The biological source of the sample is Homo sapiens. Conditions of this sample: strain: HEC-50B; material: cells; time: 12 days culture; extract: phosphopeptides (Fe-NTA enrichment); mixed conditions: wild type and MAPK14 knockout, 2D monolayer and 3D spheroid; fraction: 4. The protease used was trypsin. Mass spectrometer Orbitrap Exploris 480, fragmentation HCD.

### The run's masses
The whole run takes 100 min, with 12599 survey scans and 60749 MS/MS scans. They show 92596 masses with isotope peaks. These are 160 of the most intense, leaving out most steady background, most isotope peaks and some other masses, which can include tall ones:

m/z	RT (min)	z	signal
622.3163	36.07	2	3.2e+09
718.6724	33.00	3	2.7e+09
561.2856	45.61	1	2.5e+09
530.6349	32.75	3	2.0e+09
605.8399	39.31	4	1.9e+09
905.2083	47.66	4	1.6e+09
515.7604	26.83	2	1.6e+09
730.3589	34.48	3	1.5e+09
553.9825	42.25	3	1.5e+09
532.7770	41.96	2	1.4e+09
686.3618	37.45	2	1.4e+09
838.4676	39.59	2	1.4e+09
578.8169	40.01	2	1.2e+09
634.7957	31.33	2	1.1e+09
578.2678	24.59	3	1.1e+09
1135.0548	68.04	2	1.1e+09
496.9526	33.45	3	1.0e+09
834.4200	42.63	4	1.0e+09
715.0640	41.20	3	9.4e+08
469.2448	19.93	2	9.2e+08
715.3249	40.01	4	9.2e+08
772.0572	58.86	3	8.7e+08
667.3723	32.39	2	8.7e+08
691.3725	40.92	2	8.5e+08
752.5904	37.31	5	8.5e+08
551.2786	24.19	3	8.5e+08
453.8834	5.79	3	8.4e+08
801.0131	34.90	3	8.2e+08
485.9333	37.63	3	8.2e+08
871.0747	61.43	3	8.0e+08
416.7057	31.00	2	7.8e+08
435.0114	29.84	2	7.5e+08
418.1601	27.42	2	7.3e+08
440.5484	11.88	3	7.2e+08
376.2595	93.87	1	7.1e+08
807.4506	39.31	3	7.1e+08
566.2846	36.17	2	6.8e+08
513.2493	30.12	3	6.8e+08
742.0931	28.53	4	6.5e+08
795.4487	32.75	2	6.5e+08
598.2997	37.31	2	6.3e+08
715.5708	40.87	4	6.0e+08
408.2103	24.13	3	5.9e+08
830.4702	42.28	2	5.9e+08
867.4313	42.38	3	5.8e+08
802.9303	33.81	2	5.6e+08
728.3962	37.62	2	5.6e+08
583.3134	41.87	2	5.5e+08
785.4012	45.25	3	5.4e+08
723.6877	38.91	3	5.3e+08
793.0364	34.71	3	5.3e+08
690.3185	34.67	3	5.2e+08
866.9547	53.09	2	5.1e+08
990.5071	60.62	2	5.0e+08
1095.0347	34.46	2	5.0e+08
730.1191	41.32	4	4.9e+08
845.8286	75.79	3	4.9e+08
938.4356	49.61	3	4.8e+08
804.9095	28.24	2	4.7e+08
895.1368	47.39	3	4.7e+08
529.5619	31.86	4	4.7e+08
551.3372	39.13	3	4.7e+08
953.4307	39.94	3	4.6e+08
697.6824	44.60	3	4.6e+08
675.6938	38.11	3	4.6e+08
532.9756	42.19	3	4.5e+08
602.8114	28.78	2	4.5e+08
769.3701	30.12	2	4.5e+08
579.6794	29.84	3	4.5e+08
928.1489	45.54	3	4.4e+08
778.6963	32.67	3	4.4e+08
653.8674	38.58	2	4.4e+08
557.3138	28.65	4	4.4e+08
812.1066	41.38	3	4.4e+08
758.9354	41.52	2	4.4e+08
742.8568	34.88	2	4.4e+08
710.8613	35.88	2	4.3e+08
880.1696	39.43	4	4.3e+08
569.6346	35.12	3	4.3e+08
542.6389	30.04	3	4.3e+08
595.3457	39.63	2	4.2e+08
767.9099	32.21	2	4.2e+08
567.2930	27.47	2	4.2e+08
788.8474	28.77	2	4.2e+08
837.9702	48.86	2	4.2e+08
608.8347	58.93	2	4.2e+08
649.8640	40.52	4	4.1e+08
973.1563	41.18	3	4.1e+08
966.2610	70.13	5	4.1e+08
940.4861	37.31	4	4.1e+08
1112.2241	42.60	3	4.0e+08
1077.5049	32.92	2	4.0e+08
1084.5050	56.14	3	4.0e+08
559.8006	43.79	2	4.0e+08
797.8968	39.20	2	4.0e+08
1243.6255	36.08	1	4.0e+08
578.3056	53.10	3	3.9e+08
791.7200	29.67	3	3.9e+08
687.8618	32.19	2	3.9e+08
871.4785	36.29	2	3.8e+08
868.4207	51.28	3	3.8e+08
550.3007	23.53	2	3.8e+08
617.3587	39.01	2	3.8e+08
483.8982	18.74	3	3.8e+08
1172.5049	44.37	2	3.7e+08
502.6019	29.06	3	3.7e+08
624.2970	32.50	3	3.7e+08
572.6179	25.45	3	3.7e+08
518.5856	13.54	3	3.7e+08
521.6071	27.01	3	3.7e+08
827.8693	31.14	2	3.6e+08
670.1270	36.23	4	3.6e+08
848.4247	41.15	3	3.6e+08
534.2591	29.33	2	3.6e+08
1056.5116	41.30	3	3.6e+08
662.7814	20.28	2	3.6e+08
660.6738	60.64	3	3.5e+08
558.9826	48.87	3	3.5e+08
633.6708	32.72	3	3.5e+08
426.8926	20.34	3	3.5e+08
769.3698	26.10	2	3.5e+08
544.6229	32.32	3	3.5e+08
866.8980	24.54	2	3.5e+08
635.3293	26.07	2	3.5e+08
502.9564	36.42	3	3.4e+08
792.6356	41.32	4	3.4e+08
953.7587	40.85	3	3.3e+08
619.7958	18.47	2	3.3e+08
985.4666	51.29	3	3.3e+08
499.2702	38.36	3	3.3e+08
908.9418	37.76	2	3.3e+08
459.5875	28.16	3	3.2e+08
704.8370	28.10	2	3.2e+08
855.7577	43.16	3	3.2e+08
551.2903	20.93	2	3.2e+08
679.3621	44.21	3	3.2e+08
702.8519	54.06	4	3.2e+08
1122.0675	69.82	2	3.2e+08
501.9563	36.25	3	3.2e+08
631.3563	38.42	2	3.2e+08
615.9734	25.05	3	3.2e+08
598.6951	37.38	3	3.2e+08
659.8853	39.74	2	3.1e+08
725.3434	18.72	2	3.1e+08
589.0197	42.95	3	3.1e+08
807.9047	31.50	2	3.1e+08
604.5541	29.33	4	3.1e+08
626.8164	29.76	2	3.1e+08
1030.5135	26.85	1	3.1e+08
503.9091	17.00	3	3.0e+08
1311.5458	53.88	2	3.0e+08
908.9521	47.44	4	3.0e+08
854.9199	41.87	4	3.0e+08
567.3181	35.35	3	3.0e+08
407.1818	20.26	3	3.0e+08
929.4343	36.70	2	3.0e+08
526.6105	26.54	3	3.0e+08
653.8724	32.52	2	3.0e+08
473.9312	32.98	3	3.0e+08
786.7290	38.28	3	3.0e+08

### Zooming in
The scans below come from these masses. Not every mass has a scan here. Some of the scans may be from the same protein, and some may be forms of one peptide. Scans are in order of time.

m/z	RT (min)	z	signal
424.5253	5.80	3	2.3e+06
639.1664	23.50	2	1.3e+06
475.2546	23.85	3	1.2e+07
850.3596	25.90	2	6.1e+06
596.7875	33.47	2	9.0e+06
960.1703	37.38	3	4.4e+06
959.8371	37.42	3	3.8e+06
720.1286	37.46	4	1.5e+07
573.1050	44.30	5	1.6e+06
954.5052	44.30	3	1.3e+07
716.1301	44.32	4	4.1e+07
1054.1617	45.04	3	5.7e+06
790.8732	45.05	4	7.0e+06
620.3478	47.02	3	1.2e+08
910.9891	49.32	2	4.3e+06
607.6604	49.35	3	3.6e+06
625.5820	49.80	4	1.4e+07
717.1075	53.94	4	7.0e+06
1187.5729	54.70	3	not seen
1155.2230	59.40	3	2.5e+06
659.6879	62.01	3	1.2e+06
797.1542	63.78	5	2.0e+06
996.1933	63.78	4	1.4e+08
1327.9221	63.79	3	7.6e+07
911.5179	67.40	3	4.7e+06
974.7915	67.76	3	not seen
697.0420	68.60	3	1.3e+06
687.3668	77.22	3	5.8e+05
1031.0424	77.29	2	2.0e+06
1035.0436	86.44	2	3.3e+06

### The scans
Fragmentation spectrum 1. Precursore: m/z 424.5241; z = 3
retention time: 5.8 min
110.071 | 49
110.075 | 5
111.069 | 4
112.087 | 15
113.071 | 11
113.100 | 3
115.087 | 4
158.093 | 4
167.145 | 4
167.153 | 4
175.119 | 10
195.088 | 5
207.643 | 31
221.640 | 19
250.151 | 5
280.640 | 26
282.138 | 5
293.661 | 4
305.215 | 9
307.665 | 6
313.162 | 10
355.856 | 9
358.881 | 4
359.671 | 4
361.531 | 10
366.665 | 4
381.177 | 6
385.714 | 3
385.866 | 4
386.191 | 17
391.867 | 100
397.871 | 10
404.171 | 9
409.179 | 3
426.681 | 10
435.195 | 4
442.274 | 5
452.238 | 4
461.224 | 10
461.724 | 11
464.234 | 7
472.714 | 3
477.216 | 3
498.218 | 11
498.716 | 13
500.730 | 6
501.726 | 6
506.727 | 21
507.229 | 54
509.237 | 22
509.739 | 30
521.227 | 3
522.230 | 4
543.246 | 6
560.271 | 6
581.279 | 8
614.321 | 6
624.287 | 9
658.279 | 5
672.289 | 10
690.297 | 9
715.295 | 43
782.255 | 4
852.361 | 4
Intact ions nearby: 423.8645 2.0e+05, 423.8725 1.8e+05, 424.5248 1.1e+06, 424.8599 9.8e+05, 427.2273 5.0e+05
Best candidate: [TMTpro]-HGDRC[Carbamidomethyl]S[Phospho]R
ID confidence: toss-up, 40%
Runners-up: nothing close
Source protein: Splicing factor U2AF 35 kDa subunit (U2AF1, Q01081) (or a close relative), if the peptide is right
Fragment assignments:
ion	m/z
parent-H3PO4+++	391.867
imm H	110.071
y4-H3PO4++	280.640
b1++	221.640
imm R-NH3	112.087
y1+	175.119
whole tag	305.215
y3-H3PO4+	404.171
b3+	614.321
b3++	307.665
y4-H3PO4+	560.271
b1+	442.274
b2++	250.151
y6-H3PO4++	366.665
y1-NH3+	158.093
b4++	385.714

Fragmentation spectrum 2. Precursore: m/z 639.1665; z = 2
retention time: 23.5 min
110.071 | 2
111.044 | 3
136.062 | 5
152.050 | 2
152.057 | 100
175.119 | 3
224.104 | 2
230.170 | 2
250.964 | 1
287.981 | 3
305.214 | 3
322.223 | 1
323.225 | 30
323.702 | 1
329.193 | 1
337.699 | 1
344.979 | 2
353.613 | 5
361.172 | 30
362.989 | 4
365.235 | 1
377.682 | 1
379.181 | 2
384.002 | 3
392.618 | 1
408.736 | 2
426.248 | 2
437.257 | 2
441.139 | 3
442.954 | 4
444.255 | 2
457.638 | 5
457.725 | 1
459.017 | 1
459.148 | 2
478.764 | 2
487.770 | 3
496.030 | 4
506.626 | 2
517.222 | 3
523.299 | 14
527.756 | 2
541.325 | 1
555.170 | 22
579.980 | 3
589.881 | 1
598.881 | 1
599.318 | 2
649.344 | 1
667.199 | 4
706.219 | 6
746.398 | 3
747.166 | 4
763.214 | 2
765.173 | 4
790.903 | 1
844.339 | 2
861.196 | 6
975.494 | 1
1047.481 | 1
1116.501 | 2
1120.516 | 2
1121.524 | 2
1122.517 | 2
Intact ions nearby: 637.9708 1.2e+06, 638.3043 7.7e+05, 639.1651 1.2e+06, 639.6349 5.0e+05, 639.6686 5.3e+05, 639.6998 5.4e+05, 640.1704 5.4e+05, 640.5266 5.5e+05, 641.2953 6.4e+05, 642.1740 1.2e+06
Best candidate: unknown

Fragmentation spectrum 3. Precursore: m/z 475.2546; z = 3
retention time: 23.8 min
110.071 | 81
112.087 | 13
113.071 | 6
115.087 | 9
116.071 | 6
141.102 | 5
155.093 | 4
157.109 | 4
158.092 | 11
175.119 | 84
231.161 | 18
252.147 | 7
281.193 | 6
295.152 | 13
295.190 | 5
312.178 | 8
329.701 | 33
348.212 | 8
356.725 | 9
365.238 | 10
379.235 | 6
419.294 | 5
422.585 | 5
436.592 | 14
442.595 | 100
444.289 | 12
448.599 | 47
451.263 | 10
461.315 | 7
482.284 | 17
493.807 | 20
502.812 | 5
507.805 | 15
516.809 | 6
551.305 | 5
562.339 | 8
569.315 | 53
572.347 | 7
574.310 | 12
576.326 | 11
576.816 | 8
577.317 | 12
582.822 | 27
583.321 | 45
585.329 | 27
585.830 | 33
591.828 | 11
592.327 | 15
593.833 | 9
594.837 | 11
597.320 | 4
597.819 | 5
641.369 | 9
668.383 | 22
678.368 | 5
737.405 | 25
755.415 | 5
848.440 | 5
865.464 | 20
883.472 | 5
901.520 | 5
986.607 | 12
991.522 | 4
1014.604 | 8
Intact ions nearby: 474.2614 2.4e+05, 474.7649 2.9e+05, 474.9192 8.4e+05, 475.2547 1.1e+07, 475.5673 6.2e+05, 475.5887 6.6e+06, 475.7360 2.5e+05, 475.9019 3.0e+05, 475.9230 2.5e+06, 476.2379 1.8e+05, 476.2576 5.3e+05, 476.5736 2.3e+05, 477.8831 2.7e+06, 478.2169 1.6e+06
Best candidate: [TMTpro]-RQS[Phospho]VSGLHR
ID confidence: near certain, 99%
Runners-up: nothing close
Source protein: Leucine-rich repeat-containing protein 47 (LRRC47, Q8N1G4)
Fragment assignments:
ion	m/z
parent-H3PO4+++	442.595
y1+	175.119
imm H	110.071
y5+	569.315
b3-H3PO4++	329.701
y7-H3PO4+	737.405
y6+	668.383
y8-H3PO4+	865.464
b1++	231.161
y4+	482.284
b7-H3PO4++	507.805
imm R-NH3	112.087
y2-NH3+	295.152
y1-NH3+	158.092
b6-H3PO4++	451.263
b7-H3PO4+	1014.604
y2+	312.178
b1+	461.315
b2-NH3+	572.347
b4-H3PO4++	379.235
b2++	295.190
y5-H2O+	551.305
b6-H3PO4+	901.520
y1-H2O+	157.109

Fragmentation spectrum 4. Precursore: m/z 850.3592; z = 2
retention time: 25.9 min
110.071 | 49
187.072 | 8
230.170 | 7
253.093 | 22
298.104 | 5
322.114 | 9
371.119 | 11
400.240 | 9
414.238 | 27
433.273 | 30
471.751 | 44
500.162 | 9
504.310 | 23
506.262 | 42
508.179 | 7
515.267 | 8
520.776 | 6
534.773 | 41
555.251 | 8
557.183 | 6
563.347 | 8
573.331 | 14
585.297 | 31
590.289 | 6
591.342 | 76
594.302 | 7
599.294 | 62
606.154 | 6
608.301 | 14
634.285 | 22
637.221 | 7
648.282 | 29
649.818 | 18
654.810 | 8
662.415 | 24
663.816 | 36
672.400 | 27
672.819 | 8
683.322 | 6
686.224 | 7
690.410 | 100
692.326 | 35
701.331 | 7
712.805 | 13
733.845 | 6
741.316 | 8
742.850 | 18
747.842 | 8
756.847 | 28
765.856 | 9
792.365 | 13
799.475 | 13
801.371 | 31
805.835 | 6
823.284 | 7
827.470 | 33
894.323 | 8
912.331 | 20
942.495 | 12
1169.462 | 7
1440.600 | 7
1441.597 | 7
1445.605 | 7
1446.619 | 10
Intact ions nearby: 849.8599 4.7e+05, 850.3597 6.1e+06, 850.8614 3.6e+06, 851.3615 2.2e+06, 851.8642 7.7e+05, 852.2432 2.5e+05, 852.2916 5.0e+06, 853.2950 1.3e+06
Best candidate: [TMTpro]-QASVHDS[Phospho]GEEGEA
ID confidence: near certain, 99%
Runners-up: nothing close
Source protein: Protein phosphatase Slingshot homolog 3 (SSH3, Q8TE77)
Fragment assignments:
ion	m/z
b4+	690.410
b3+	591.342
b9-H3PO4++	599.294
imm H	110.071
b6++	471.751
b7-H3PO4++	506.262
b8-H3PO4++	534.773
b10-H3PO4++	663.816
b11-H3PO4++	692.326
b5+	827.470
parent-H3PO4++	801.371
b1+	433.273
b9++	648.282
b12-H3PO4++	756.847
b4-H2O+	672.400
a4+	662.415
b2+	504.310
int HD	253.093
y9-H3PO4+	912.331
b3-H2O+	573.331
b10++	712.805
a5+	799.475
b6+	942.495
b11++	741.316
a3+	563.347
int GE	187.072
b7++	555.251
y12-H3PO4+	1169.462
b12++	805.835

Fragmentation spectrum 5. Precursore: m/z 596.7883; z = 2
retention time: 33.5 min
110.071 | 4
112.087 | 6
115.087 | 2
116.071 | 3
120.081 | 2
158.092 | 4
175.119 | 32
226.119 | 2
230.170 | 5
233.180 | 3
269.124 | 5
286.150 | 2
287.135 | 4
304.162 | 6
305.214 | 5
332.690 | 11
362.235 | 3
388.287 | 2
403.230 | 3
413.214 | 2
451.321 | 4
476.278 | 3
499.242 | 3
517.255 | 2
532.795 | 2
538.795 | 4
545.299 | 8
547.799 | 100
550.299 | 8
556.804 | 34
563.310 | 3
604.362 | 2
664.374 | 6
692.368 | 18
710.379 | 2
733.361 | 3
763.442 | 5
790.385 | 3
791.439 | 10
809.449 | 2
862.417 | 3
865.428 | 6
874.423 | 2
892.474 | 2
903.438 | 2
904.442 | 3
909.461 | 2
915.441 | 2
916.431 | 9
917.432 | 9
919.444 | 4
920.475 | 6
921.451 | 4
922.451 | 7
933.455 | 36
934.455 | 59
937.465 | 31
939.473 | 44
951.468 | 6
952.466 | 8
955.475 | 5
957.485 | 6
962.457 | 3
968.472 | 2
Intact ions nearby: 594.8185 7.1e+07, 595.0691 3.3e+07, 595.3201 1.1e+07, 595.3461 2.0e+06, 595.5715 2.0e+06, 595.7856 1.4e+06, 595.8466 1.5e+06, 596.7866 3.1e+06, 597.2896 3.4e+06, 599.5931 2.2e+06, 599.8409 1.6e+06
Best candidate: [TMTpro]-GGGS[Phospho]FVER
ID confidence: near certain, 99%
Runners-up: nothing close
Source protein: SH3KBP1-binding protein 1 (SHKBP1, Q8TBC3)
Fragment assignments:
ion	m/z
parent-H3PO4++	547.799
y1+	175.119
b5-H3PO4+	692.368
b6-H3PO4+	791.439
b4-H3PO4+	545.299
y4+	550.299
b7-H3PO4+	920.475
y2+	304.162
imm R-NH3	112.087
whole tag	305.214
y1-NH3+	158.092
y2-NH3+	287.135
y7-H3PO4+	733.361
b3+	476.278
y3+	403.230
b1+	362.235
imm F	120.081
y2-H2O+	286.150

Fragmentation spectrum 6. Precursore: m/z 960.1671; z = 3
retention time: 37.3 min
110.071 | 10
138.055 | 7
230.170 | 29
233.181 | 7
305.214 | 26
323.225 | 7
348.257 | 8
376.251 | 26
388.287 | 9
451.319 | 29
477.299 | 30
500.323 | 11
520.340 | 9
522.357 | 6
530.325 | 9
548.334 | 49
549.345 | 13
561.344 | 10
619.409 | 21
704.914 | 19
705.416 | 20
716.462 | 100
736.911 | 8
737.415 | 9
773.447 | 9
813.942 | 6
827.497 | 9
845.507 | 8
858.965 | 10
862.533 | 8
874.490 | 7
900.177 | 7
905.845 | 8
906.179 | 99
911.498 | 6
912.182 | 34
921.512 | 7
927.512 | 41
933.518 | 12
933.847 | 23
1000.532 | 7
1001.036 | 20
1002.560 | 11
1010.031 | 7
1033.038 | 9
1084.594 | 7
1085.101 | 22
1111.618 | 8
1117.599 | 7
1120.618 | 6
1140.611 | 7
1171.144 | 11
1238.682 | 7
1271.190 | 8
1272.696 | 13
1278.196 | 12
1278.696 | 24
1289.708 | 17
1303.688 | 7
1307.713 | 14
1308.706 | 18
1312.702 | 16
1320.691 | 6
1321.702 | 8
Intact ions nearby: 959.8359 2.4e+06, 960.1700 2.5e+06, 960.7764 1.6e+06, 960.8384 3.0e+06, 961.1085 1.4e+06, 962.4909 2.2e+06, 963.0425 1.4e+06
Best candidate: [TMTpro]-ATAPQTQHVS[Phospho]PM[Oxidation]RQVEPPAK[TMTpro] via the M+1 peak
ID confidence: very likely, 85%
Runners-up: [TMTpro]-ATAPQTQHVS[Phospho]PM[Oxidation]RQ[Deamidated]VEPPAK[TMTpro] - long shot, 15%
A deamidated peptide is hard to tell from a heavier isotope of the unmodified one.
Source protein: Elongation factor 1-delta (EEF1D, P29692)
Fragment assignments for the leading candidate:
ion	m/z
y4+	716.462
b3+	548.334
b2+	477.299
y1+	451.319
b1+	376.251
whole tag	305.214
y3+	619.409
y10-CH4SO++ iso1	705.416
y10-CH4SO++	704.914
b10-H3PO4+ iso1	1308.706
b10-H3PO4+	1307.713
b7+	1002.560
imm H	110.071
b3-H2O+	530.325
y5-H2O+	827.497
a3+	520.340
b5+	773.447
y10++ iso1	737.415
y10++	736.911
y5+	845.507
a1+	348.257
b6+	874.490
b9+	1238.682
y2+	522.357

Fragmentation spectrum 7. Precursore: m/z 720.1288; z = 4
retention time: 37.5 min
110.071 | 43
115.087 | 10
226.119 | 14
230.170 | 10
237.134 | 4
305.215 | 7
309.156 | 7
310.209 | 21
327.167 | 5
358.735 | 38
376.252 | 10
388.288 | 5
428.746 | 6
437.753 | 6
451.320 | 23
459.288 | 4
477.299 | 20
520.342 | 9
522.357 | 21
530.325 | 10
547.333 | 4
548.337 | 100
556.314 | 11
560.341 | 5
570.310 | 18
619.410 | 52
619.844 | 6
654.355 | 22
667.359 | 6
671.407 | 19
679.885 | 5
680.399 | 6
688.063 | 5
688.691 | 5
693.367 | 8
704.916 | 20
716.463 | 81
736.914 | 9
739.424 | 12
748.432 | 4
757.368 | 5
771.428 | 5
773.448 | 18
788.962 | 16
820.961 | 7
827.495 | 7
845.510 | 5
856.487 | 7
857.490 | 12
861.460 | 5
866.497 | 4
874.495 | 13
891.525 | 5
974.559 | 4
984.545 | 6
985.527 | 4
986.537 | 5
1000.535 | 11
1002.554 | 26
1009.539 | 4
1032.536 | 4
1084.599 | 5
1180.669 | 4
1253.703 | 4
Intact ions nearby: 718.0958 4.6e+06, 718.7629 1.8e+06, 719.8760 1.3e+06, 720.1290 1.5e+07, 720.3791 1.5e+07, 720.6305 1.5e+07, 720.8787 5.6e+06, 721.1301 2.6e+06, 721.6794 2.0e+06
Best candidate: [TMTpro]-ATAPQTQHVS[Phospho]PM[Oxidation]RQVEPPAK[TMTpro]
ID confidence: near certain, 99%
Runners-up: nothing close
Source protein: Elongation factor 1-delta (EEF1D, P29692)
Fragment assignments:
ion	m/z
b3+	548.337
y4+	716.463
y3+	619.410
imm H	110.071
y4++	358.735
b7+	1002.554
y1+	451.320
b10-H3PO4++	654.355
y2+	522.357
y3++	310.209
b2+	477.299
y10-CH4SO++	704.916
b8++	570.310
b5+	773.448
int PQ	226.119
b6+	874.495
b1+	376.252
b3-H2O+	530.325
a3+	520.342
y10++	736.914
y5-H2O+	827.495
whole tag	305.215
int PQT-H2O	309.156
y12-H3PO4++	820.961
b6-H2O+	856.487
b7-H2O+	984.545
b9++	619.844
y11-H3PO4++	771.428
int PM[Oxidation]RQVE	757.368
b7-NH3+ iso1	986.537
int PQT	327.167
y5+	845.510
b2-H2O+	459.288
a7+	974.559
b7-NH3+	985.527
int HV	237.134
b16-H3PO4++	1032.536

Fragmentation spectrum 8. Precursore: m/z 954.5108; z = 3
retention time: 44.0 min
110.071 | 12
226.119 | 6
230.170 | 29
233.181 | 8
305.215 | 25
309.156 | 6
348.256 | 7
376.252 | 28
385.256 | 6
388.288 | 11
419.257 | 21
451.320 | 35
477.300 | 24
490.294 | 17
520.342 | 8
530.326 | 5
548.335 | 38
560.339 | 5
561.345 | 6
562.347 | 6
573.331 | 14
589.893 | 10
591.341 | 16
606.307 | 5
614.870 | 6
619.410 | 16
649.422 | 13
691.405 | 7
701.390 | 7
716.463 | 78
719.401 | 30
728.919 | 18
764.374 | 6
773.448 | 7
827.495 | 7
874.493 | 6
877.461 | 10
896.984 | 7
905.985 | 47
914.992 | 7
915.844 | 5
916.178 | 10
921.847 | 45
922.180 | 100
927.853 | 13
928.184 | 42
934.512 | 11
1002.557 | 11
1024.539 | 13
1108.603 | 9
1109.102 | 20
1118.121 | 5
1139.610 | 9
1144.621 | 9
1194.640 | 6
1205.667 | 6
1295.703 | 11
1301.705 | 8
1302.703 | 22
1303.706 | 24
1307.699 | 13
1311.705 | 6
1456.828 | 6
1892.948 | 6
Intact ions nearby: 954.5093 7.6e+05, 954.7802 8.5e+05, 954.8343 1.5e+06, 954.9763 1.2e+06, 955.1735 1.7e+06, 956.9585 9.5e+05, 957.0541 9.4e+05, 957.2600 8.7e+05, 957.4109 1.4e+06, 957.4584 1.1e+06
Against scan 7, this peptide measures about 15.98 Da lighter. The peaks in common include scan 7's b2+, b3+, b5+, b6+, b7+, y1+, y3+ and y4+. Shifted by that mass, divided by the ion's charge: that scan's y10++ to 728.919.
Best candidate: [TMTpro]-ATAPQTQHVS[Phospho]PMRQVEPPAK[TMTpro]
ID confidence: very likely, 90%
Runners-up: nothing close
Source protein: Elongation factor 1-delta (EEF1D, P29692)
Fragment assignments:
ion	m/z
parent-H3PO4+++ iso1	922.180
y4+	716.463
parent-H3PO4+++	921.847
b3+	548.335
y1+	451.320
b1+	376.252
whole tag	305.215
b2+	477.300
y17-H3PO4++ iso1	1109.102
y10++	728.919
y3+	619.410
b10-H3PO4+	1307.699
b16-H3PO4++	1024.539
imm H	110.071
b7+	1002.557
y17-H3PO4++	1108.603
b8+	1139.610
a3+	520.342
y5-H2O+	827.495
a1+	348.256
b5+	773.448
y10+	1456.828
b6+	874.493
y8++	614.870
y19-H3PO4++	1194.640
b3-H2O+	530.326

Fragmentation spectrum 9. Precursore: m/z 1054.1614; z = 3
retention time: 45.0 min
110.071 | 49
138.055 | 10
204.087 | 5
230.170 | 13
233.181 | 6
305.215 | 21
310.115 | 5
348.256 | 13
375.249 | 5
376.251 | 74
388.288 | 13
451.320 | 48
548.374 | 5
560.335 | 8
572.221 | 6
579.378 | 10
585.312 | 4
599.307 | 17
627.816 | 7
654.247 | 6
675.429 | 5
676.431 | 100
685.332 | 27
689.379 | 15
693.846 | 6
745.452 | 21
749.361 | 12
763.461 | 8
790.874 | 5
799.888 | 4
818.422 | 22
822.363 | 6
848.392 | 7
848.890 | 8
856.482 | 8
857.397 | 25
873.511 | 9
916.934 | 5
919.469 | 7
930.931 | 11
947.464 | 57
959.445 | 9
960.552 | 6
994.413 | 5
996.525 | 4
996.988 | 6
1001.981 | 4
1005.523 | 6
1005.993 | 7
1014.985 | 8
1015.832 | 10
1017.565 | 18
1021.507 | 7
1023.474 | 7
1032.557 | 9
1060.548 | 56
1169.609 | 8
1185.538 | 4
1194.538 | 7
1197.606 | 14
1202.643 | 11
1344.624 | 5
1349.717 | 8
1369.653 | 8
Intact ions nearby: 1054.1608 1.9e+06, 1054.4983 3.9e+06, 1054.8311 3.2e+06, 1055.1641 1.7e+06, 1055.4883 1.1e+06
Best candidate: [TMTpro]-APSEEELHGDQTDFGQGSQS[Phospho]PQK[TMTpro]
ID confidence: very likely, 85%
Runners-up: [TMTpro]-APSEEELHGDQTDFGQGS[Phospho]QSPQK[TMTpro] - long shot, 15%
Positional isomers that this scan does not fully resolve.
Source protein: Protein phosphatase Slingshot homolog 3 (SSH3, Q8TE77)
Fragment assignments for the leading candidate:
ion	m/z
y3+	676.431
b1+	376.251
b6+	947.464
b7+	1060.548
imm H	110.071
y1+	451.320
b10++	685.332
b13++	857.397
b5+	818.422
y4-H3PO4+	745.452
whole tag	305.215
y7-H3PO4+	1017.565
b8++	599.307
b4+	689.379
b8+	1197.606
a1+	348.256
b11++	749.361
b14++	930.931
y9-H3PO4+	1202.643
y2+	579.378
b15++	959.445
a7+	1032.557
y5-H3PO4+	873.511
b13-NH3++	848.890
b10+	1369.653
b3+	560.335
y10-H3PO4+	1349.717
a8+	1169.609
b16++	1023.474
a6+	919.469
b13-H2O++	848.392
b9++	627.816
parent-H3PO4+++	1021.507
int PSEEE	572.221
y6-H3PO4+	960.552
b12-H2O++	790.874
int HGD	310.115
b12++	799.888
y16-H3PO4++	1001.981

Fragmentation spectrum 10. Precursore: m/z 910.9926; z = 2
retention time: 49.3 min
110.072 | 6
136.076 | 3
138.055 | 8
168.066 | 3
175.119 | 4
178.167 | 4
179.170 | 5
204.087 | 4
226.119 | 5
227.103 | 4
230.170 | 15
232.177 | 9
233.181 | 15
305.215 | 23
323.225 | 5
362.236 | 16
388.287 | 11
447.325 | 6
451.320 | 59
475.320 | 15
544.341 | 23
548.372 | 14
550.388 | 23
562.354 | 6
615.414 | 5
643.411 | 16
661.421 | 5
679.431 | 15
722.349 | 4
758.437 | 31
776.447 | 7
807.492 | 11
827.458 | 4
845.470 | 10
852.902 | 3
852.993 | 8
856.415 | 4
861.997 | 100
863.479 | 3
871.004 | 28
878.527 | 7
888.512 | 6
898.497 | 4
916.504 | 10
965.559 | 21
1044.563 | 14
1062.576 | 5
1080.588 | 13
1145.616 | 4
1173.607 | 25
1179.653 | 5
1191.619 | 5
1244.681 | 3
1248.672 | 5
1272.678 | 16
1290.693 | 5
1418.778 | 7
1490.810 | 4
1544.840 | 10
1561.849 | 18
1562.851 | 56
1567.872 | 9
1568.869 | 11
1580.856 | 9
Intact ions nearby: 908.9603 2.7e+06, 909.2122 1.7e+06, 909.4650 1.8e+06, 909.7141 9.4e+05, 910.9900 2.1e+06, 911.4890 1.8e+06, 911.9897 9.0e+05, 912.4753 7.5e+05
Best candidate: [TMTpro]-GLS[Phospho]VDSAQEVK[TMTpro]
ID confidence: very likely, 90%
Runners-up: nothing close
Source protein: Transformation/transcription domain-associated protein (TRRAP, Q9Y4A5)
Fragment assignments:
ion	m/z
parent-H3PO4++	861.997
y1+	451.320
b5-H3PO4+	758.437
b9-H3PO4+	1173.607
y2+	550.388
whole tag	305.215
b3-H3PO4+	544.341
y6+	965.559
b4-H3PO4+	643.411
b10-H3PO4+	1272.678
b1+	362.236
b2+	475.320
y3+	679.431
b8-H3PO4+	1044.563
y7+	1080.588
y4+	807.492
b7-H3PO4+	916.504
b6-H3PO4+	845.470
y5+	878.527
a2+	447.325
y8+	1179.653
y9-H3PO4+	1248.672
y3-H2O+	661.421
y7-H2O+	1062.576
b5+	856.415

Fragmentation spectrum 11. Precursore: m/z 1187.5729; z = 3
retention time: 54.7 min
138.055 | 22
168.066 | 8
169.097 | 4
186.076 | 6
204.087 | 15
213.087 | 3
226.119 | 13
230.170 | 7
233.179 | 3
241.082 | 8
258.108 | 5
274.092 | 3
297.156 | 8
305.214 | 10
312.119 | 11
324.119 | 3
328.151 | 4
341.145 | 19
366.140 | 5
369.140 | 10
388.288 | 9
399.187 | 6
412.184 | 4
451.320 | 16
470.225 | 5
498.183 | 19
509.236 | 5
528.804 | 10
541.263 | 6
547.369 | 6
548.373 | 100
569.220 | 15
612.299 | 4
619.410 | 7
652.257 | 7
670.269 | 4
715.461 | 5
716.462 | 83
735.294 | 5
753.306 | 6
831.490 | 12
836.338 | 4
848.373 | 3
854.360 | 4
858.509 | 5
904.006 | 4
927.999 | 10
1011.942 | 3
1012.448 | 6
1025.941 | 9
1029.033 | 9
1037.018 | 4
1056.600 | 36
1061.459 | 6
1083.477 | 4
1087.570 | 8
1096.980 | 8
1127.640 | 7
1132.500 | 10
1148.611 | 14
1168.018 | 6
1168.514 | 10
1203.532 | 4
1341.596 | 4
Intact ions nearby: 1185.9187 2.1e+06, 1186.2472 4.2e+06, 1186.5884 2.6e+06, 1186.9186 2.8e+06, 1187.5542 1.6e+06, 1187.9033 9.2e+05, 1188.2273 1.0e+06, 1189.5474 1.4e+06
Best candidate: not identified

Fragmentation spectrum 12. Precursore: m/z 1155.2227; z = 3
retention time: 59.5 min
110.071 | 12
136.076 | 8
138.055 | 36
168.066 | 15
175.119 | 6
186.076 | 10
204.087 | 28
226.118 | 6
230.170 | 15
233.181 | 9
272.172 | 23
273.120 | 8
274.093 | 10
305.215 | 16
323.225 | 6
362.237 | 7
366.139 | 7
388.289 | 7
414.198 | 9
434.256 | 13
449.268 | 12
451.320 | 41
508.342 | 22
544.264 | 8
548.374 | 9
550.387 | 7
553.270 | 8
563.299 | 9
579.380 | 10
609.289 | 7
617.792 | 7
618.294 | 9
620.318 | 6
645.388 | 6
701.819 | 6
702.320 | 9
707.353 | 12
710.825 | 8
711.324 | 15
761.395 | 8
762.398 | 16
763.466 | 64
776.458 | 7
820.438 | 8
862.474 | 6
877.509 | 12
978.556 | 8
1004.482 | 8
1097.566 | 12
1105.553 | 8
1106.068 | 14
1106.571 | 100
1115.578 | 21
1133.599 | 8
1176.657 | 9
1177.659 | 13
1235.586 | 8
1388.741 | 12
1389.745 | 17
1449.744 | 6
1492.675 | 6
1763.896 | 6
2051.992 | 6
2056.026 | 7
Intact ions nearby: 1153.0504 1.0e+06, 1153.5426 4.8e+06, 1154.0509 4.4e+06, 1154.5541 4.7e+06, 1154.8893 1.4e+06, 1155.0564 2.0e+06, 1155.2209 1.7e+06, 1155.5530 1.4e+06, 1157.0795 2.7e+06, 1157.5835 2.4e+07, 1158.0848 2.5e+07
Best candidate: [TMTpro]-EEGSLS[Phospho]DTEADAVSGQLPDPTTNPSAGK[TMTpro] via the M+2 peak
ID confidence: very likely, 90%
Runners-up: [TMTpro]-EEGSLSDT[Phospho]EADAVSGQLPDPTTNPSAGK[TMTpro] via the M+2 peak - long shot, 5%
Positional isomers that this scan does not fully resolve.
Source protein: Leucine-rich repeat-containing protein 47 (LRRC47, Q8N1G4)
Fragment assignments for the leading candidate:
ion	m/z
y5+	763.466
y1+	451.320
y2+	508.342
y11+ iso1	1389.745
whole tag	305.215
y9+ iso1	1177.659
b1+	434.256
y11+	1388.741
y6+	877.509
b4+	707.353
y3+	579.380
y9+	1176.657
int PTTN	414.198
b2+	563.299
b5+	820.438
b7-H3PO4+	1004.482
y7+	978.556
int SGQ	273.120
b3+	620.318

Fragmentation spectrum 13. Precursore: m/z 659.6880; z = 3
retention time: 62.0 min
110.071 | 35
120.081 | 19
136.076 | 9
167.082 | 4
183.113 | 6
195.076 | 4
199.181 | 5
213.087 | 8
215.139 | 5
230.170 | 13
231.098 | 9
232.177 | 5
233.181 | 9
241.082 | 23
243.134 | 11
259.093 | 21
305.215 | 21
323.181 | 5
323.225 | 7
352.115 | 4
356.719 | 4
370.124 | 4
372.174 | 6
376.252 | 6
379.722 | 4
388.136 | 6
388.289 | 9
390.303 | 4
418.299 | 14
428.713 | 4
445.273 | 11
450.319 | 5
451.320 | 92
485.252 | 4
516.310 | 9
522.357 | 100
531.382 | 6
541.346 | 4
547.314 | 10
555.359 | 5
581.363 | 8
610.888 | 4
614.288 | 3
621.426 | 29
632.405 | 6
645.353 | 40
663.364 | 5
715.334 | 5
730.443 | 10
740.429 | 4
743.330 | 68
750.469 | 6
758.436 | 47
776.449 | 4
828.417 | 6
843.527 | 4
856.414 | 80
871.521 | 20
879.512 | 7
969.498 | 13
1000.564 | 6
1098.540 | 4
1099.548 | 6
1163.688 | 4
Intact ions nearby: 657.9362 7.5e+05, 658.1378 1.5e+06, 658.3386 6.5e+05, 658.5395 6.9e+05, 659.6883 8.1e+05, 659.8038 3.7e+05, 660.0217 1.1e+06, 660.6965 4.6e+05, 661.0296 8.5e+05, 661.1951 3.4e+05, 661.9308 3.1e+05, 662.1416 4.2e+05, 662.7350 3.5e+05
Best candidate: [TMTpro]-AS[Phospho]AELIEEEVAK[TMTpro]
ID confidence: near certain, 99%
Runners-up: nothing close
Source protein: Histidine--tRNA ligase, cytoplasmic (HARS1, P12081)
Fragment assignments:
ion	m/z
y2+	522.357
y1+	451.320
b5+	856.414
b4+	743.330
b5-H3PO4+	758.436
b4-H3PO4+	645.353
y3+	621.426
int EE-H2O	241.082
whole tag	305.215
int EE	259.093
b6-H3PO4+	871.521
b6+	969.498
int EL	243.134
b2-H3PO4+	445.273
int EE-CO	231.098
b3-H3PO4+	516.310
y5+	879.512
y4+	750.469
int IEE	372.174
b1+	376.252
int EEE	388.136
a5+	828.417
b7-H3PO4+	1000.564
int EL-CO	215.139
a4+	715.334
int EEE-H2O	370.124
b7+	1098.540
b3+	614.288

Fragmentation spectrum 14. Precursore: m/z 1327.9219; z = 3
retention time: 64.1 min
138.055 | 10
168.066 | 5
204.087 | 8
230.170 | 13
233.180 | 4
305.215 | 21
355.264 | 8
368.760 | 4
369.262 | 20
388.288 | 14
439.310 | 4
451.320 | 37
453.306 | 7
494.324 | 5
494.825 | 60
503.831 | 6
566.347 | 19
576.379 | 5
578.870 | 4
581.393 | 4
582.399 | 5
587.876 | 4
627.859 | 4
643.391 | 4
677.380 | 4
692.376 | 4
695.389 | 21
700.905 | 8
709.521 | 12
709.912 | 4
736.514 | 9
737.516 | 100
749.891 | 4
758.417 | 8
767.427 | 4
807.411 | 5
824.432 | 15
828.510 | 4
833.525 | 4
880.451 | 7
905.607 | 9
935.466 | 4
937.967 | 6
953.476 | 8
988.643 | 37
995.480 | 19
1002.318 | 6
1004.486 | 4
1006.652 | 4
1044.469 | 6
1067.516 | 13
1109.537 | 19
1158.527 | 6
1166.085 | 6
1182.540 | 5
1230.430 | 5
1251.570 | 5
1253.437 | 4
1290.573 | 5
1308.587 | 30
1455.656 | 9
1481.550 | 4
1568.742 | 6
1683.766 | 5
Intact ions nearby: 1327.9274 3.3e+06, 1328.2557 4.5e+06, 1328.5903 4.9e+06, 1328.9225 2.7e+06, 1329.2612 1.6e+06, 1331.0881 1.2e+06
Best candidate: [TMTpro]-K[TMTpro]PAT[Phospho]PAEDDEDDDIDLFGS[Phospho]DNEEEDK[TMTpro]
ID confidence: near certain, 99%
Runners-up: nothing close
Source protein: Elongation factor 1-delta (EEF1D, P29692)
Fragment assignments:
ion	m/z
b1+	737.516
b4-H3PO4++	494.825
b4-H3PO4+	988.643
y1+	451.320
y9-H3PO4+	1308.587
y3+	695.389
whole tag	305.215
b1++	369.262
b15-H3PO4++	1109.537
y2+	566.347
b13-H3PO4++	995.480
y4+	824.432
y6+	1067.516
a1+	709.521
y10-H3PO4+	1455.656
b3+	905.607
b9-H3PO4++	758.417
y5+	953.476
b8-H3PO4++	700.905
b3++	453.306
b11-H3PO4++	880.451
b12-H3PO4++	937.967
y11-H3PO4+	1568.742
b15++	1158.527
b16-H3PO4++	1166.085
b13++	1044.469
y8-H3PO4+	1251.570
y7+	1182.540
b9++	807.411
y12-H3PO4+	1683.766
y5-H2O+	935.466
b7++	692.376
b6++	627.859
y3-H2O+	677.380
b8++	749.891
b7-H3PO4++	643.391
b6-H3PO4++	578.870

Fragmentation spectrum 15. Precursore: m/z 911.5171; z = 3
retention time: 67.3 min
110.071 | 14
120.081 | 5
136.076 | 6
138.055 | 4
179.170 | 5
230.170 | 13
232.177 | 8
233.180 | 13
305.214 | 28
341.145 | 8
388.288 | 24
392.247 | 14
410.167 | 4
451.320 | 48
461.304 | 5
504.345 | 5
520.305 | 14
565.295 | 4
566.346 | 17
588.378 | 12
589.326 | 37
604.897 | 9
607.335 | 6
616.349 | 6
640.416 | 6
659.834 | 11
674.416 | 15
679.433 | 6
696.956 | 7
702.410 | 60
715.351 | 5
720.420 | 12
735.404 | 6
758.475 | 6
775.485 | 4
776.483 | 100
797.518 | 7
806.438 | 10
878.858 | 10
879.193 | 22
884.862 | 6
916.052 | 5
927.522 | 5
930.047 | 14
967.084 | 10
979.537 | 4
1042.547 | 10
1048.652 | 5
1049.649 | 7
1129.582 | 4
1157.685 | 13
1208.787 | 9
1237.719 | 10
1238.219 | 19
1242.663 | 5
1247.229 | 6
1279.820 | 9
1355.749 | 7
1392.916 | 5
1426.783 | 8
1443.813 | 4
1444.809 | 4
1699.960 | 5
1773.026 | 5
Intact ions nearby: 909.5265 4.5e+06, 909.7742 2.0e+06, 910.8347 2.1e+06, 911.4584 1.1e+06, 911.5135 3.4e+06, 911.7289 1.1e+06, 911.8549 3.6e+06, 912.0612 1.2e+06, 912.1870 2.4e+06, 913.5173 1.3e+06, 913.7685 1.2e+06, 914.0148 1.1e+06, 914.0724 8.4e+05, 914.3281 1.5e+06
Best candidate: [TMTpro]-SQS[Phospho]LPGADSLLAK[TMTpro]PIDK[TMTpro]
ID confidence: likely, 75%
Runners-up: [TMTpro]-SQSLPGADS[Phospho]LLAK[TMTpro]PIDK[TMTpro] - long shot, 25%
Positional isomers that this scan does not fully resolve.
Source protein: Transformation/transcription domain-associated protein (TRRAP, Q9Y4A5)
Fragment assignments for the leading candidate:
ion	m/z
y4+	776.483
b4-H3PO4+	702.410
y1+	451.320
b3-H3PO4+	589.326
whole tag	305.214
parent-H3PO4+++ iso1	879.193
y2+	566.346
b1+	392.247
b13-H3PO4++	930.047
b2+	520.305
y13++	967.084
parent-H3PO4+++	878.858
b8-H3PO4+	1042.547
y5++	604.897
y6+	1279.820
y5+	1208.787
b12-H3PO4+	1426.783
int PGAD	341.145
y7++	696.956
b11-H3PO4+	1355.749
y3+	679.433
y6++	640.416
y4-H2O+	758.475
b10-H3PO4+	1242.663
int AK[TMTpro]	504.345
b7-H3PO4+	927.522
y7+	1392.916
b9-H3PO4+	1129.582

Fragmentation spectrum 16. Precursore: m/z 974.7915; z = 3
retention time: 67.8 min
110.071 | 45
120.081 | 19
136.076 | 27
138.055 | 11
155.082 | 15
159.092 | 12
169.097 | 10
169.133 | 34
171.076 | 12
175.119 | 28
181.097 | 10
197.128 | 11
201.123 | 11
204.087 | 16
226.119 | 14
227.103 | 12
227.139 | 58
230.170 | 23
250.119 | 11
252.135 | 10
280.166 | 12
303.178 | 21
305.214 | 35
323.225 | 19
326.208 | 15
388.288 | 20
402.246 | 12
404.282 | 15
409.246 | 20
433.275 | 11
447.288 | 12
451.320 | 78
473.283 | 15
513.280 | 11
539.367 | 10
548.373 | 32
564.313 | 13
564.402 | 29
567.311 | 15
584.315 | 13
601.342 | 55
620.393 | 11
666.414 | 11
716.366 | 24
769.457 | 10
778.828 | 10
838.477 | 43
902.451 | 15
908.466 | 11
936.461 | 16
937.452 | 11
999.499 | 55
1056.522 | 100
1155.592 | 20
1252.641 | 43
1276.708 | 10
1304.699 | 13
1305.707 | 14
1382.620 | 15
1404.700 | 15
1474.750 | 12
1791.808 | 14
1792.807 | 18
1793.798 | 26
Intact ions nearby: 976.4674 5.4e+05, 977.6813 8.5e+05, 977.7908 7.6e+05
Best candidate: [Acetyl]-ALVTVSRS[Phospho]PPGSGAST[Phospho]PVGPWDQAVQR
ID confidence: likely, 65%
Runners-up: [Acetyl]-ALVTVSRS[Phospho]PPGSGAS[Phospho]TPVGPWDQAVQR - long shot, 20%; [Acetyl]-ALVT[Phospho]VSRSPPGSGAST[Phospho]PVGPWDQAVQR - long shot, 5%
Positional isomers that this scan does not fully resolve.
Source protein: Protein phosphatase Slingshot homolog 3 (SSH3, Q8TE77)
Fragment assignments for the leading candidate:
ion	m/z
y9+	1056.522
b2+	227.139
y5+	601.342
y8+	999.499
b8-H3PO4+	838.477
y11+	1252.641
int PV-CO	169.133
y1+	175.119
y17+ iso1	1793.798
y6+	716.366
y2+	303.178
y10+	1155.592
b4-H2O+	409.246
y17+	1792.807
b8+	936.461
y7+	902.451
b3+	326.208
y4+	473.283
int PG	155.082
b14-H3PO4+ iso1	1305.707
b14-H3PO4+	1304.699
y5-NH3+	584.315
y3+	402.246
imm W	159.092
int VT	201.123
int PV	197.128
a8+	908.466
b7+	769.457
int PPG	252.135

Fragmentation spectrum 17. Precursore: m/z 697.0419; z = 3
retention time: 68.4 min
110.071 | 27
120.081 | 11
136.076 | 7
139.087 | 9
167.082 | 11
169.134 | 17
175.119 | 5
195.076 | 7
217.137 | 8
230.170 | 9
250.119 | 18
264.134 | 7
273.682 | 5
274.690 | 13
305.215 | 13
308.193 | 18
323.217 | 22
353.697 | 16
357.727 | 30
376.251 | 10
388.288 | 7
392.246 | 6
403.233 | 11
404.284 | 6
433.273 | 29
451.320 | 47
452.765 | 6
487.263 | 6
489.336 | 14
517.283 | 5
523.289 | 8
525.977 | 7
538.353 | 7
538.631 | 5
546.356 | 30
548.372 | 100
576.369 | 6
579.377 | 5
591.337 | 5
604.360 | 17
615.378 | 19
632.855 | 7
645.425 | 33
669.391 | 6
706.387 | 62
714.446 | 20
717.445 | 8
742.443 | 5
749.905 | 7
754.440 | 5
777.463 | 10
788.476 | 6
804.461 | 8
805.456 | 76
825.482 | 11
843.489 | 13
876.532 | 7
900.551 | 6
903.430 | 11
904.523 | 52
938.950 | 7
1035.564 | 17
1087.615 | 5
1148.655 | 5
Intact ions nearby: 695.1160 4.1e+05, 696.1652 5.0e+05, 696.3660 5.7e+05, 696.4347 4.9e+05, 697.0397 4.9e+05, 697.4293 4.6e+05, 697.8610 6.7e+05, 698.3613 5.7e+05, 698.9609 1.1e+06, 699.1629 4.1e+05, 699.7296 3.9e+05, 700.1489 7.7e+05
Best candidate: [TMTpro]-QIC[Carbamidomethyl]VVMLES[Phospho]PPK[TMTpro]
ID confidence: near certain, 99%
Runners-up: nothing close
Source protein: a variant or close relative of Poly(rC)-binding protein 2 (PCBP2, Q15366)
Fragment assignments:
ion	m/z
y2+	548.372
b4+	805.456
b3+	706.387
b5+	904.523
y1+	451.320
y3+	645.425
y4-H3PO4++	357.727
b2+	546.356
b1+	433.273
y3++	323.217
y4-H3PO4+	714.446
b6+	1035.564
y2++	274.690
whole tag	305.215
y5-H3PO4+	843.489
a4+	777.463
a5+	876.532
y7-H3PO4+	1087.615
b7+	1148.655

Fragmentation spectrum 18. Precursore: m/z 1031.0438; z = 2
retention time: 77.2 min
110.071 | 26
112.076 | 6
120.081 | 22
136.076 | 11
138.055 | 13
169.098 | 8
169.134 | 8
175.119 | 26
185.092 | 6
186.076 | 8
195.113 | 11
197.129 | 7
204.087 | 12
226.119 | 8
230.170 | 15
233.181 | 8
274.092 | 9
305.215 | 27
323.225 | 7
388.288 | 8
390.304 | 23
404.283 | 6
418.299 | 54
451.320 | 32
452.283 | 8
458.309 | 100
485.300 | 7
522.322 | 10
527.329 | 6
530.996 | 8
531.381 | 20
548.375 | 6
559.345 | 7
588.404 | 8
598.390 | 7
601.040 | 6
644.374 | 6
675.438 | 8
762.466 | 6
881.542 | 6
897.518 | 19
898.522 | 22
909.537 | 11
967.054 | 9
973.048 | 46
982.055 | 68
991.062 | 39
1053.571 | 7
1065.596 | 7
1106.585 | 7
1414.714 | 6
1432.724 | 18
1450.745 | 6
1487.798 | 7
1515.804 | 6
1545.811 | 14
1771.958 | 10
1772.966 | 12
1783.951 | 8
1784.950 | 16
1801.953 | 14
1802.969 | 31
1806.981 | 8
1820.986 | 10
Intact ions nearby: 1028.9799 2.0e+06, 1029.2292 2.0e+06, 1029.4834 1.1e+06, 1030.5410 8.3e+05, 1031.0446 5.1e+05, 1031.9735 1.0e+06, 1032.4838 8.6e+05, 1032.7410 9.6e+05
Best candidate: [TMTpro]-LLGSSFSS[Phospho]GPVADGIIR via the M+1 peak
ID confidence: toss-up, 60%
Runners-up: [TMTpro]-LLGSSFS[Phospho]SGPVADGIIR via the M+1 peak - toss-up, 40%
Positional isomers that this scan does not fully resolve.
Source protein: Protein sprouty homolog 2 (SPRY2, O43597)
Fragment assignments for the leading candidate:
ion	m/z
y4+	458.309
b1+	418.299
whole tag	305.215
y1+	175.119
a1+	390.304
y9+ iso1	898.522
imm F	120.081
b2+	531.381
y9+	897.518
b6+	909.537
b3+	588.404
b4+	675.438
b8-H3PO4+	1065.596
y11-H3PO4+	1053.571
b5+	762.466
a6+	881.542
y6+	644.374

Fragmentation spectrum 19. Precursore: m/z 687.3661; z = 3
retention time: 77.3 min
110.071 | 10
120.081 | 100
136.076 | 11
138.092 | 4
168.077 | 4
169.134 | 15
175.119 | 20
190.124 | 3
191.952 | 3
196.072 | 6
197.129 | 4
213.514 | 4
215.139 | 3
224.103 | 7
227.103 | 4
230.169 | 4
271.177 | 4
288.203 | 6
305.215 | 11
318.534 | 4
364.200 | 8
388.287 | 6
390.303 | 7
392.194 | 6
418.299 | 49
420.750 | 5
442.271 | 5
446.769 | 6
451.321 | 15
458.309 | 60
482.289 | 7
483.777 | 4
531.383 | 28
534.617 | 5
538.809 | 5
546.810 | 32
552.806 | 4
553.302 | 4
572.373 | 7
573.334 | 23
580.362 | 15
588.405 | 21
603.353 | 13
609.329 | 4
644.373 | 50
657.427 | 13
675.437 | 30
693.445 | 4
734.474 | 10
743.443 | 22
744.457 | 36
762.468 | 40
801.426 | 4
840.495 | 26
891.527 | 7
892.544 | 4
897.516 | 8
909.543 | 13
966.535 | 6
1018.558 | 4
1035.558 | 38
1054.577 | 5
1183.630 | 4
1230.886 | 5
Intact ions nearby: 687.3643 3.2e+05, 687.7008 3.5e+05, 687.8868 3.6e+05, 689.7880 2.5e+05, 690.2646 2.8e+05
Best candidate: [TMTpro]-LLGSSFSS[Phospho]GPVADGIIR
ID confidence: very likely, 85%
Runners-up: [TMTpro]-LLGSSFS[Phospho]SGPVADGIIR - long shot, 10%
Positional isomers that this scan does not fully resolve.
Source protein: Protein sprouty homolog 2 (SPRY2, O43597)
Fragment assignments for the leading candidate:
ion	m/z
imm F	120.081
y4+	458.309
y6+	644.373
b1+	418.299
b5+	762.468
b5-H2O+	744.457
b4+	675.437
b2+	531.383
y8+	840.495
y5+	573.334
y7+	743.443
b3+	588.405
y1+	175.119
int PV-CO	169.134
b4-H2O+	657.427
b6+	909.543
whole tag	305.215
a5+	734.474
y9+	897.516
b6-H2O+	891.527
a1+	390.303
y10-H3PO4+	966.535
y2+	288.203
y8++	420.750
int PV	197.129
int PVADGI	553.302
y10-H3PO4++	483.777
y2-NH3+	271.177

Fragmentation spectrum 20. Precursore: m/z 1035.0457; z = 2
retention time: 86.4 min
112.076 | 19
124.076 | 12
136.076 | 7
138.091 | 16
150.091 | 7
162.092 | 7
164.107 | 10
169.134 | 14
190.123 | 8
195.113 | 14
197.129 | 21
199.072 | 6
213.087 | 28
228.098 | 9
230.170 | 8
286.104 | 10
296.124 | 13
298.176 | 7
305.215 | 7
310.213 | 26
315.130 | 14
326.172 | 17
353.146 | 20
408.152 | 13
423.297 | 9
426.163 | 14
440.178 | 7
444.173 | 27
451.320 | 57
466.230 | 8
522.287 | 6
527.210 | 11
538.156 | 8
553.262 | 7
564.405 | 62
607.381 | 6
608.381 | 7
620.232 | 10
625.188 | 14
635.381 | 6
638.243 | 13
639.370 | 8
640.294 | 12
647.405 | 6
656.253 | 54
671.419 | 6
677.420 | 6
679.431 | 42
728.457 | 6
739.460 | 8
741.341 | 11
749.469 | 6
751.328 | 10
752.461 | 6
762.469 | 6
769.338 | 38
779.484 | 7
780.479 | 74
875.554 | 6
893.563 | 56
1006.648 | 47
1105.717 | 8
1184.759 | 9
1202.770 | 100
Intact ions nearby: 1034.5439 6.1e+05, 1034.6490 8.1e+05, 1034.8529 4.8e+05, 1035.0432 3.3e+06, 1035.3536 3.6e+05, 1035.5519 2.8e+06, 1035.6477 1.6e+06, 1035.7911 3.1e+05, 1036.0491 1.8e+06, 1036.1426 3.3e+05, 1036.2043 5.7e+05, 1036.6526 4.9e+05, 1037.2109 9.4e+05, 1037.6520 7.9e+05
Best candidate: [Acetyl]-SSSGT[Phospho]PDLPVLLTDLK[TMTpro]
ID confidence: toss-up, 55%
Runners-up: [Acetyl]-S[Phospho]SSGTPDLPVLLTDLK[TMTpro] - long shot, 20%; [Acetyl]-SS[Phospho]SGTPDLPVLLTDLK[TMTpro] - long shot, 15%; [Acetyl]-SSS[Phospho]GTPDLPVLLTDLK[TMTpro] - long shot, 5%
Positional isomers that this scan does not fully resolve.
Source protein: Aldehyde dehydrogenase 1A1 (ALDH1A1, P00352)
Fragment assignments for the leading candidate:
ion	m/z
y8+	1202.770
y4+	780.479
y2+	564.405
y1+	451.320
y5+	893.563
b7-H3PO4+	656.253
y6+	1006.648
y3+	679.431
b8-H3PO4+	769.338
int PD	213.087
b5-H3PO4+	444.173
int LPV	310.213
int PV	197.129
int PDL	326.172
int PV-CO	169.134
b3-H2O+	286.104
int LPVL	423.297
y8-H2O+	1184.759
int PVLLTD	639.370
y7+	1105.717
whole tag	305.215
b2-H2O+	199.072
y4-H2O+	762.469
y5-H2O+	875.554
int PDLPVL	635.381

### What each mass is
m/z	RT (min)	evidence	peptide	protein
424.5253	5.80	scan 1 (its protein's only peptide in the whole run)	[TMTpro]-HGDRC[Carbamidomethyl]S[Phospho]R (only a guess)	U2AF1 (or a close relative), if the peptide is right (rests on one peptide)
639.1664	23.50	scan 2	no label	-
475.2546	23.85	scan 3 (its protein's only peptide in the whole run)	[TMTpro]-RQS[Phospho]VSGLHR	LRRC47 (rests on one peptide)
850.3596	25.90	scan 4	[TMTpro]-QASVHDS[Phospho]GEEGEA	SSH3
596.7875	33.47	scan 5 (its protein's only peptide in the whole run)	[TMTpro]-GGGS[Phospho]FVER	SHKBP1 (rests on one peptide)
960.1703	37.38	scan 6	[TMTpro]-ATAPQTQHVS[Phospho]PM[Oxidation]RQVEPPAK[TMTpro] via the M+1 peak	EEF1D
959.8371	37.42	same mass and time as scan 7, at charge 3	[TMTpro]-ATAPQTQHVS[Phospho]PM[Oxidation]RQVEPPAK[TMTpro]	EEF1D
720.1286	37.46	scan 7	[TMTpro]-ATAPQTQHVS[Phospho]PM[Oxidation]RQVEPPAK[TMTpro]	EEF1D
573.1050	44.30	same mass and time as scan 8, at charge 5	[TMTpro]-ATAPQTQHVS[Phospho]PMRQVEPPAK[TMTpro]	EEF1D
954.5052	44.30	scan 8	[TMTpro]-ATAPQTQHVS[Phospho]PMRQVEPPAK[TMTpro]	EEF1D
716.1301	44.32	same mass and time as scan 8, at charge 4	[TMTpro]-ATAPQTQHVS[Phospho]PMRQVEPPAK[TMTpro]	EEF1D
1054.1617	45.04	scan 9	[TMTpro]-APSEEELHGDQTDFGQGSQS[Phospho]PQK[TMTpro] (site uncertain)	SSH3
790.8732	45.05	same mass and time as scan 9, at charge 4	[TMTpro]-APSEEELHGDQTDFGQGSQS[Phospho]PQK[TMTpro] (site uncertain)	SSH3
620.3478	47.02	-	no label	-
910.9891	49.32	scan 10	[TMTpro]-GLS[Phospho]VDSAQEVK[TMTpro]	TRRAP
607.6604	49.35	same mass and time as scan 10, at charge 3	[TMTpro]-GLS[Phospho]VDSAQEVK[TMTpro]	TRRAP
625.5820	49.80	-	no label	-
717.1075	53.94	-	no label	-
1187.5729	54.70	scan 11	no label	-
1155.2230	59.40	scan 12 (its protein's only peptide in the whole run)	[TMTpro]-EEGSLS[Phospho]DTEADAVSGQLPDPTTNPSAGK[TMTpro] via the M+2 peak (site uncertain)	LRRC47 (rests on one peptide)
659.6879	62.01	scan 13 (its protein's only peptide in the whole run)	[TMTpro]-AS[Phospho]AELIEEEVAK[TMTpro]	HARS1 (rests on one peptide)
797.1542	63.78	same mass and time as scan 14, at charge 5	[TMTpro]-K[TMTpro]PAT[Phospho]PAEDDEDDDIDLFGS[Phospho]DNEEEDK[TMTpro]	EEF1D
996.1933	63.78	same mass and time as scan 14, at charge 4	[TMTpro]-K[TMTpro]PAT[Phospho]PAEDDEDDDIDLFGS[Phospho]DNEEEDK[TMTpro]	EEF1D
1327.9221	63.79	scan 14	[TMTpro]-K[TMTpro]PAT[Phospho]PAEDDEDDDIDLFGS[Phospho]DNEEEDK[TMTpro]	EEF1D
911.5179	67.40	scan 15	[TMTpro]-SQS[Phospho]LPGADSLLAK[TMTpro]PIDK[TMTpro] (site uncertain)	TRRAP
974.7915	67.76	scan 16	[Acetyl]-ALVTVSRS[Phospho]PPGSGAST[Phospho]PVGPWDQAVQR (site uncertain)	SSH3
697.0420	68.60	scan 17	[TMTpro]-QIC[Carbamidomethyl]VVMLES[Phospho]PPK[TMTpro]	a variant or close relative of PCBP2
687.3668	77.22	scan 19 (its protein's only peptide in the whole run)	[TMTpro]-LLGSSFSS[Phospho]GPVADGIIR (site uncertain)	SPRY2 (rests on one peptide)
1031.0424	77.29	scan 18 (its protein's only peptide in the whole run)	[TMTpro]-LLGSSFSS[Phospho]GPVADGIIR via the M+1 peak (site uncertain)	SPRY2 (rests on one peptide)
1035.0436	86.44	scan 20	[Acetyl]-SSSGT[Phospho]PDLPVLLTDLK[TMTpro] (site uncertain)	ALDH1A1

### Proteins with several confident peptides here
- Scans 3 and 12: 2 peptides of Leucine-rich repeat-containing protein 47 (LRRC47, Q8N1G4). These scans cover residues 429-437 and 515-542 of its 583 residues.
- Scans 4, 9 and 16: 3 peptides of Protein phosphatase Slingshot homolog 3 (SSH3, Q8TE77). These scans cover residues 2-28, 68-90 and 647-659 of its 659 residues.
- Scans 6, 7, 8 and 14: 2 peptides of Elongation factor 1-delta (EEF1D, P29692). These scans cover residues 124-169 of its 281 residues.
- Scans 10 and 15: 2 peptides of Transformation/transcription domain-associated protein (TRRAP, Q9Y4A5). These scans cover residues 2049-2059 and 2075-2091 of its 3859 residues.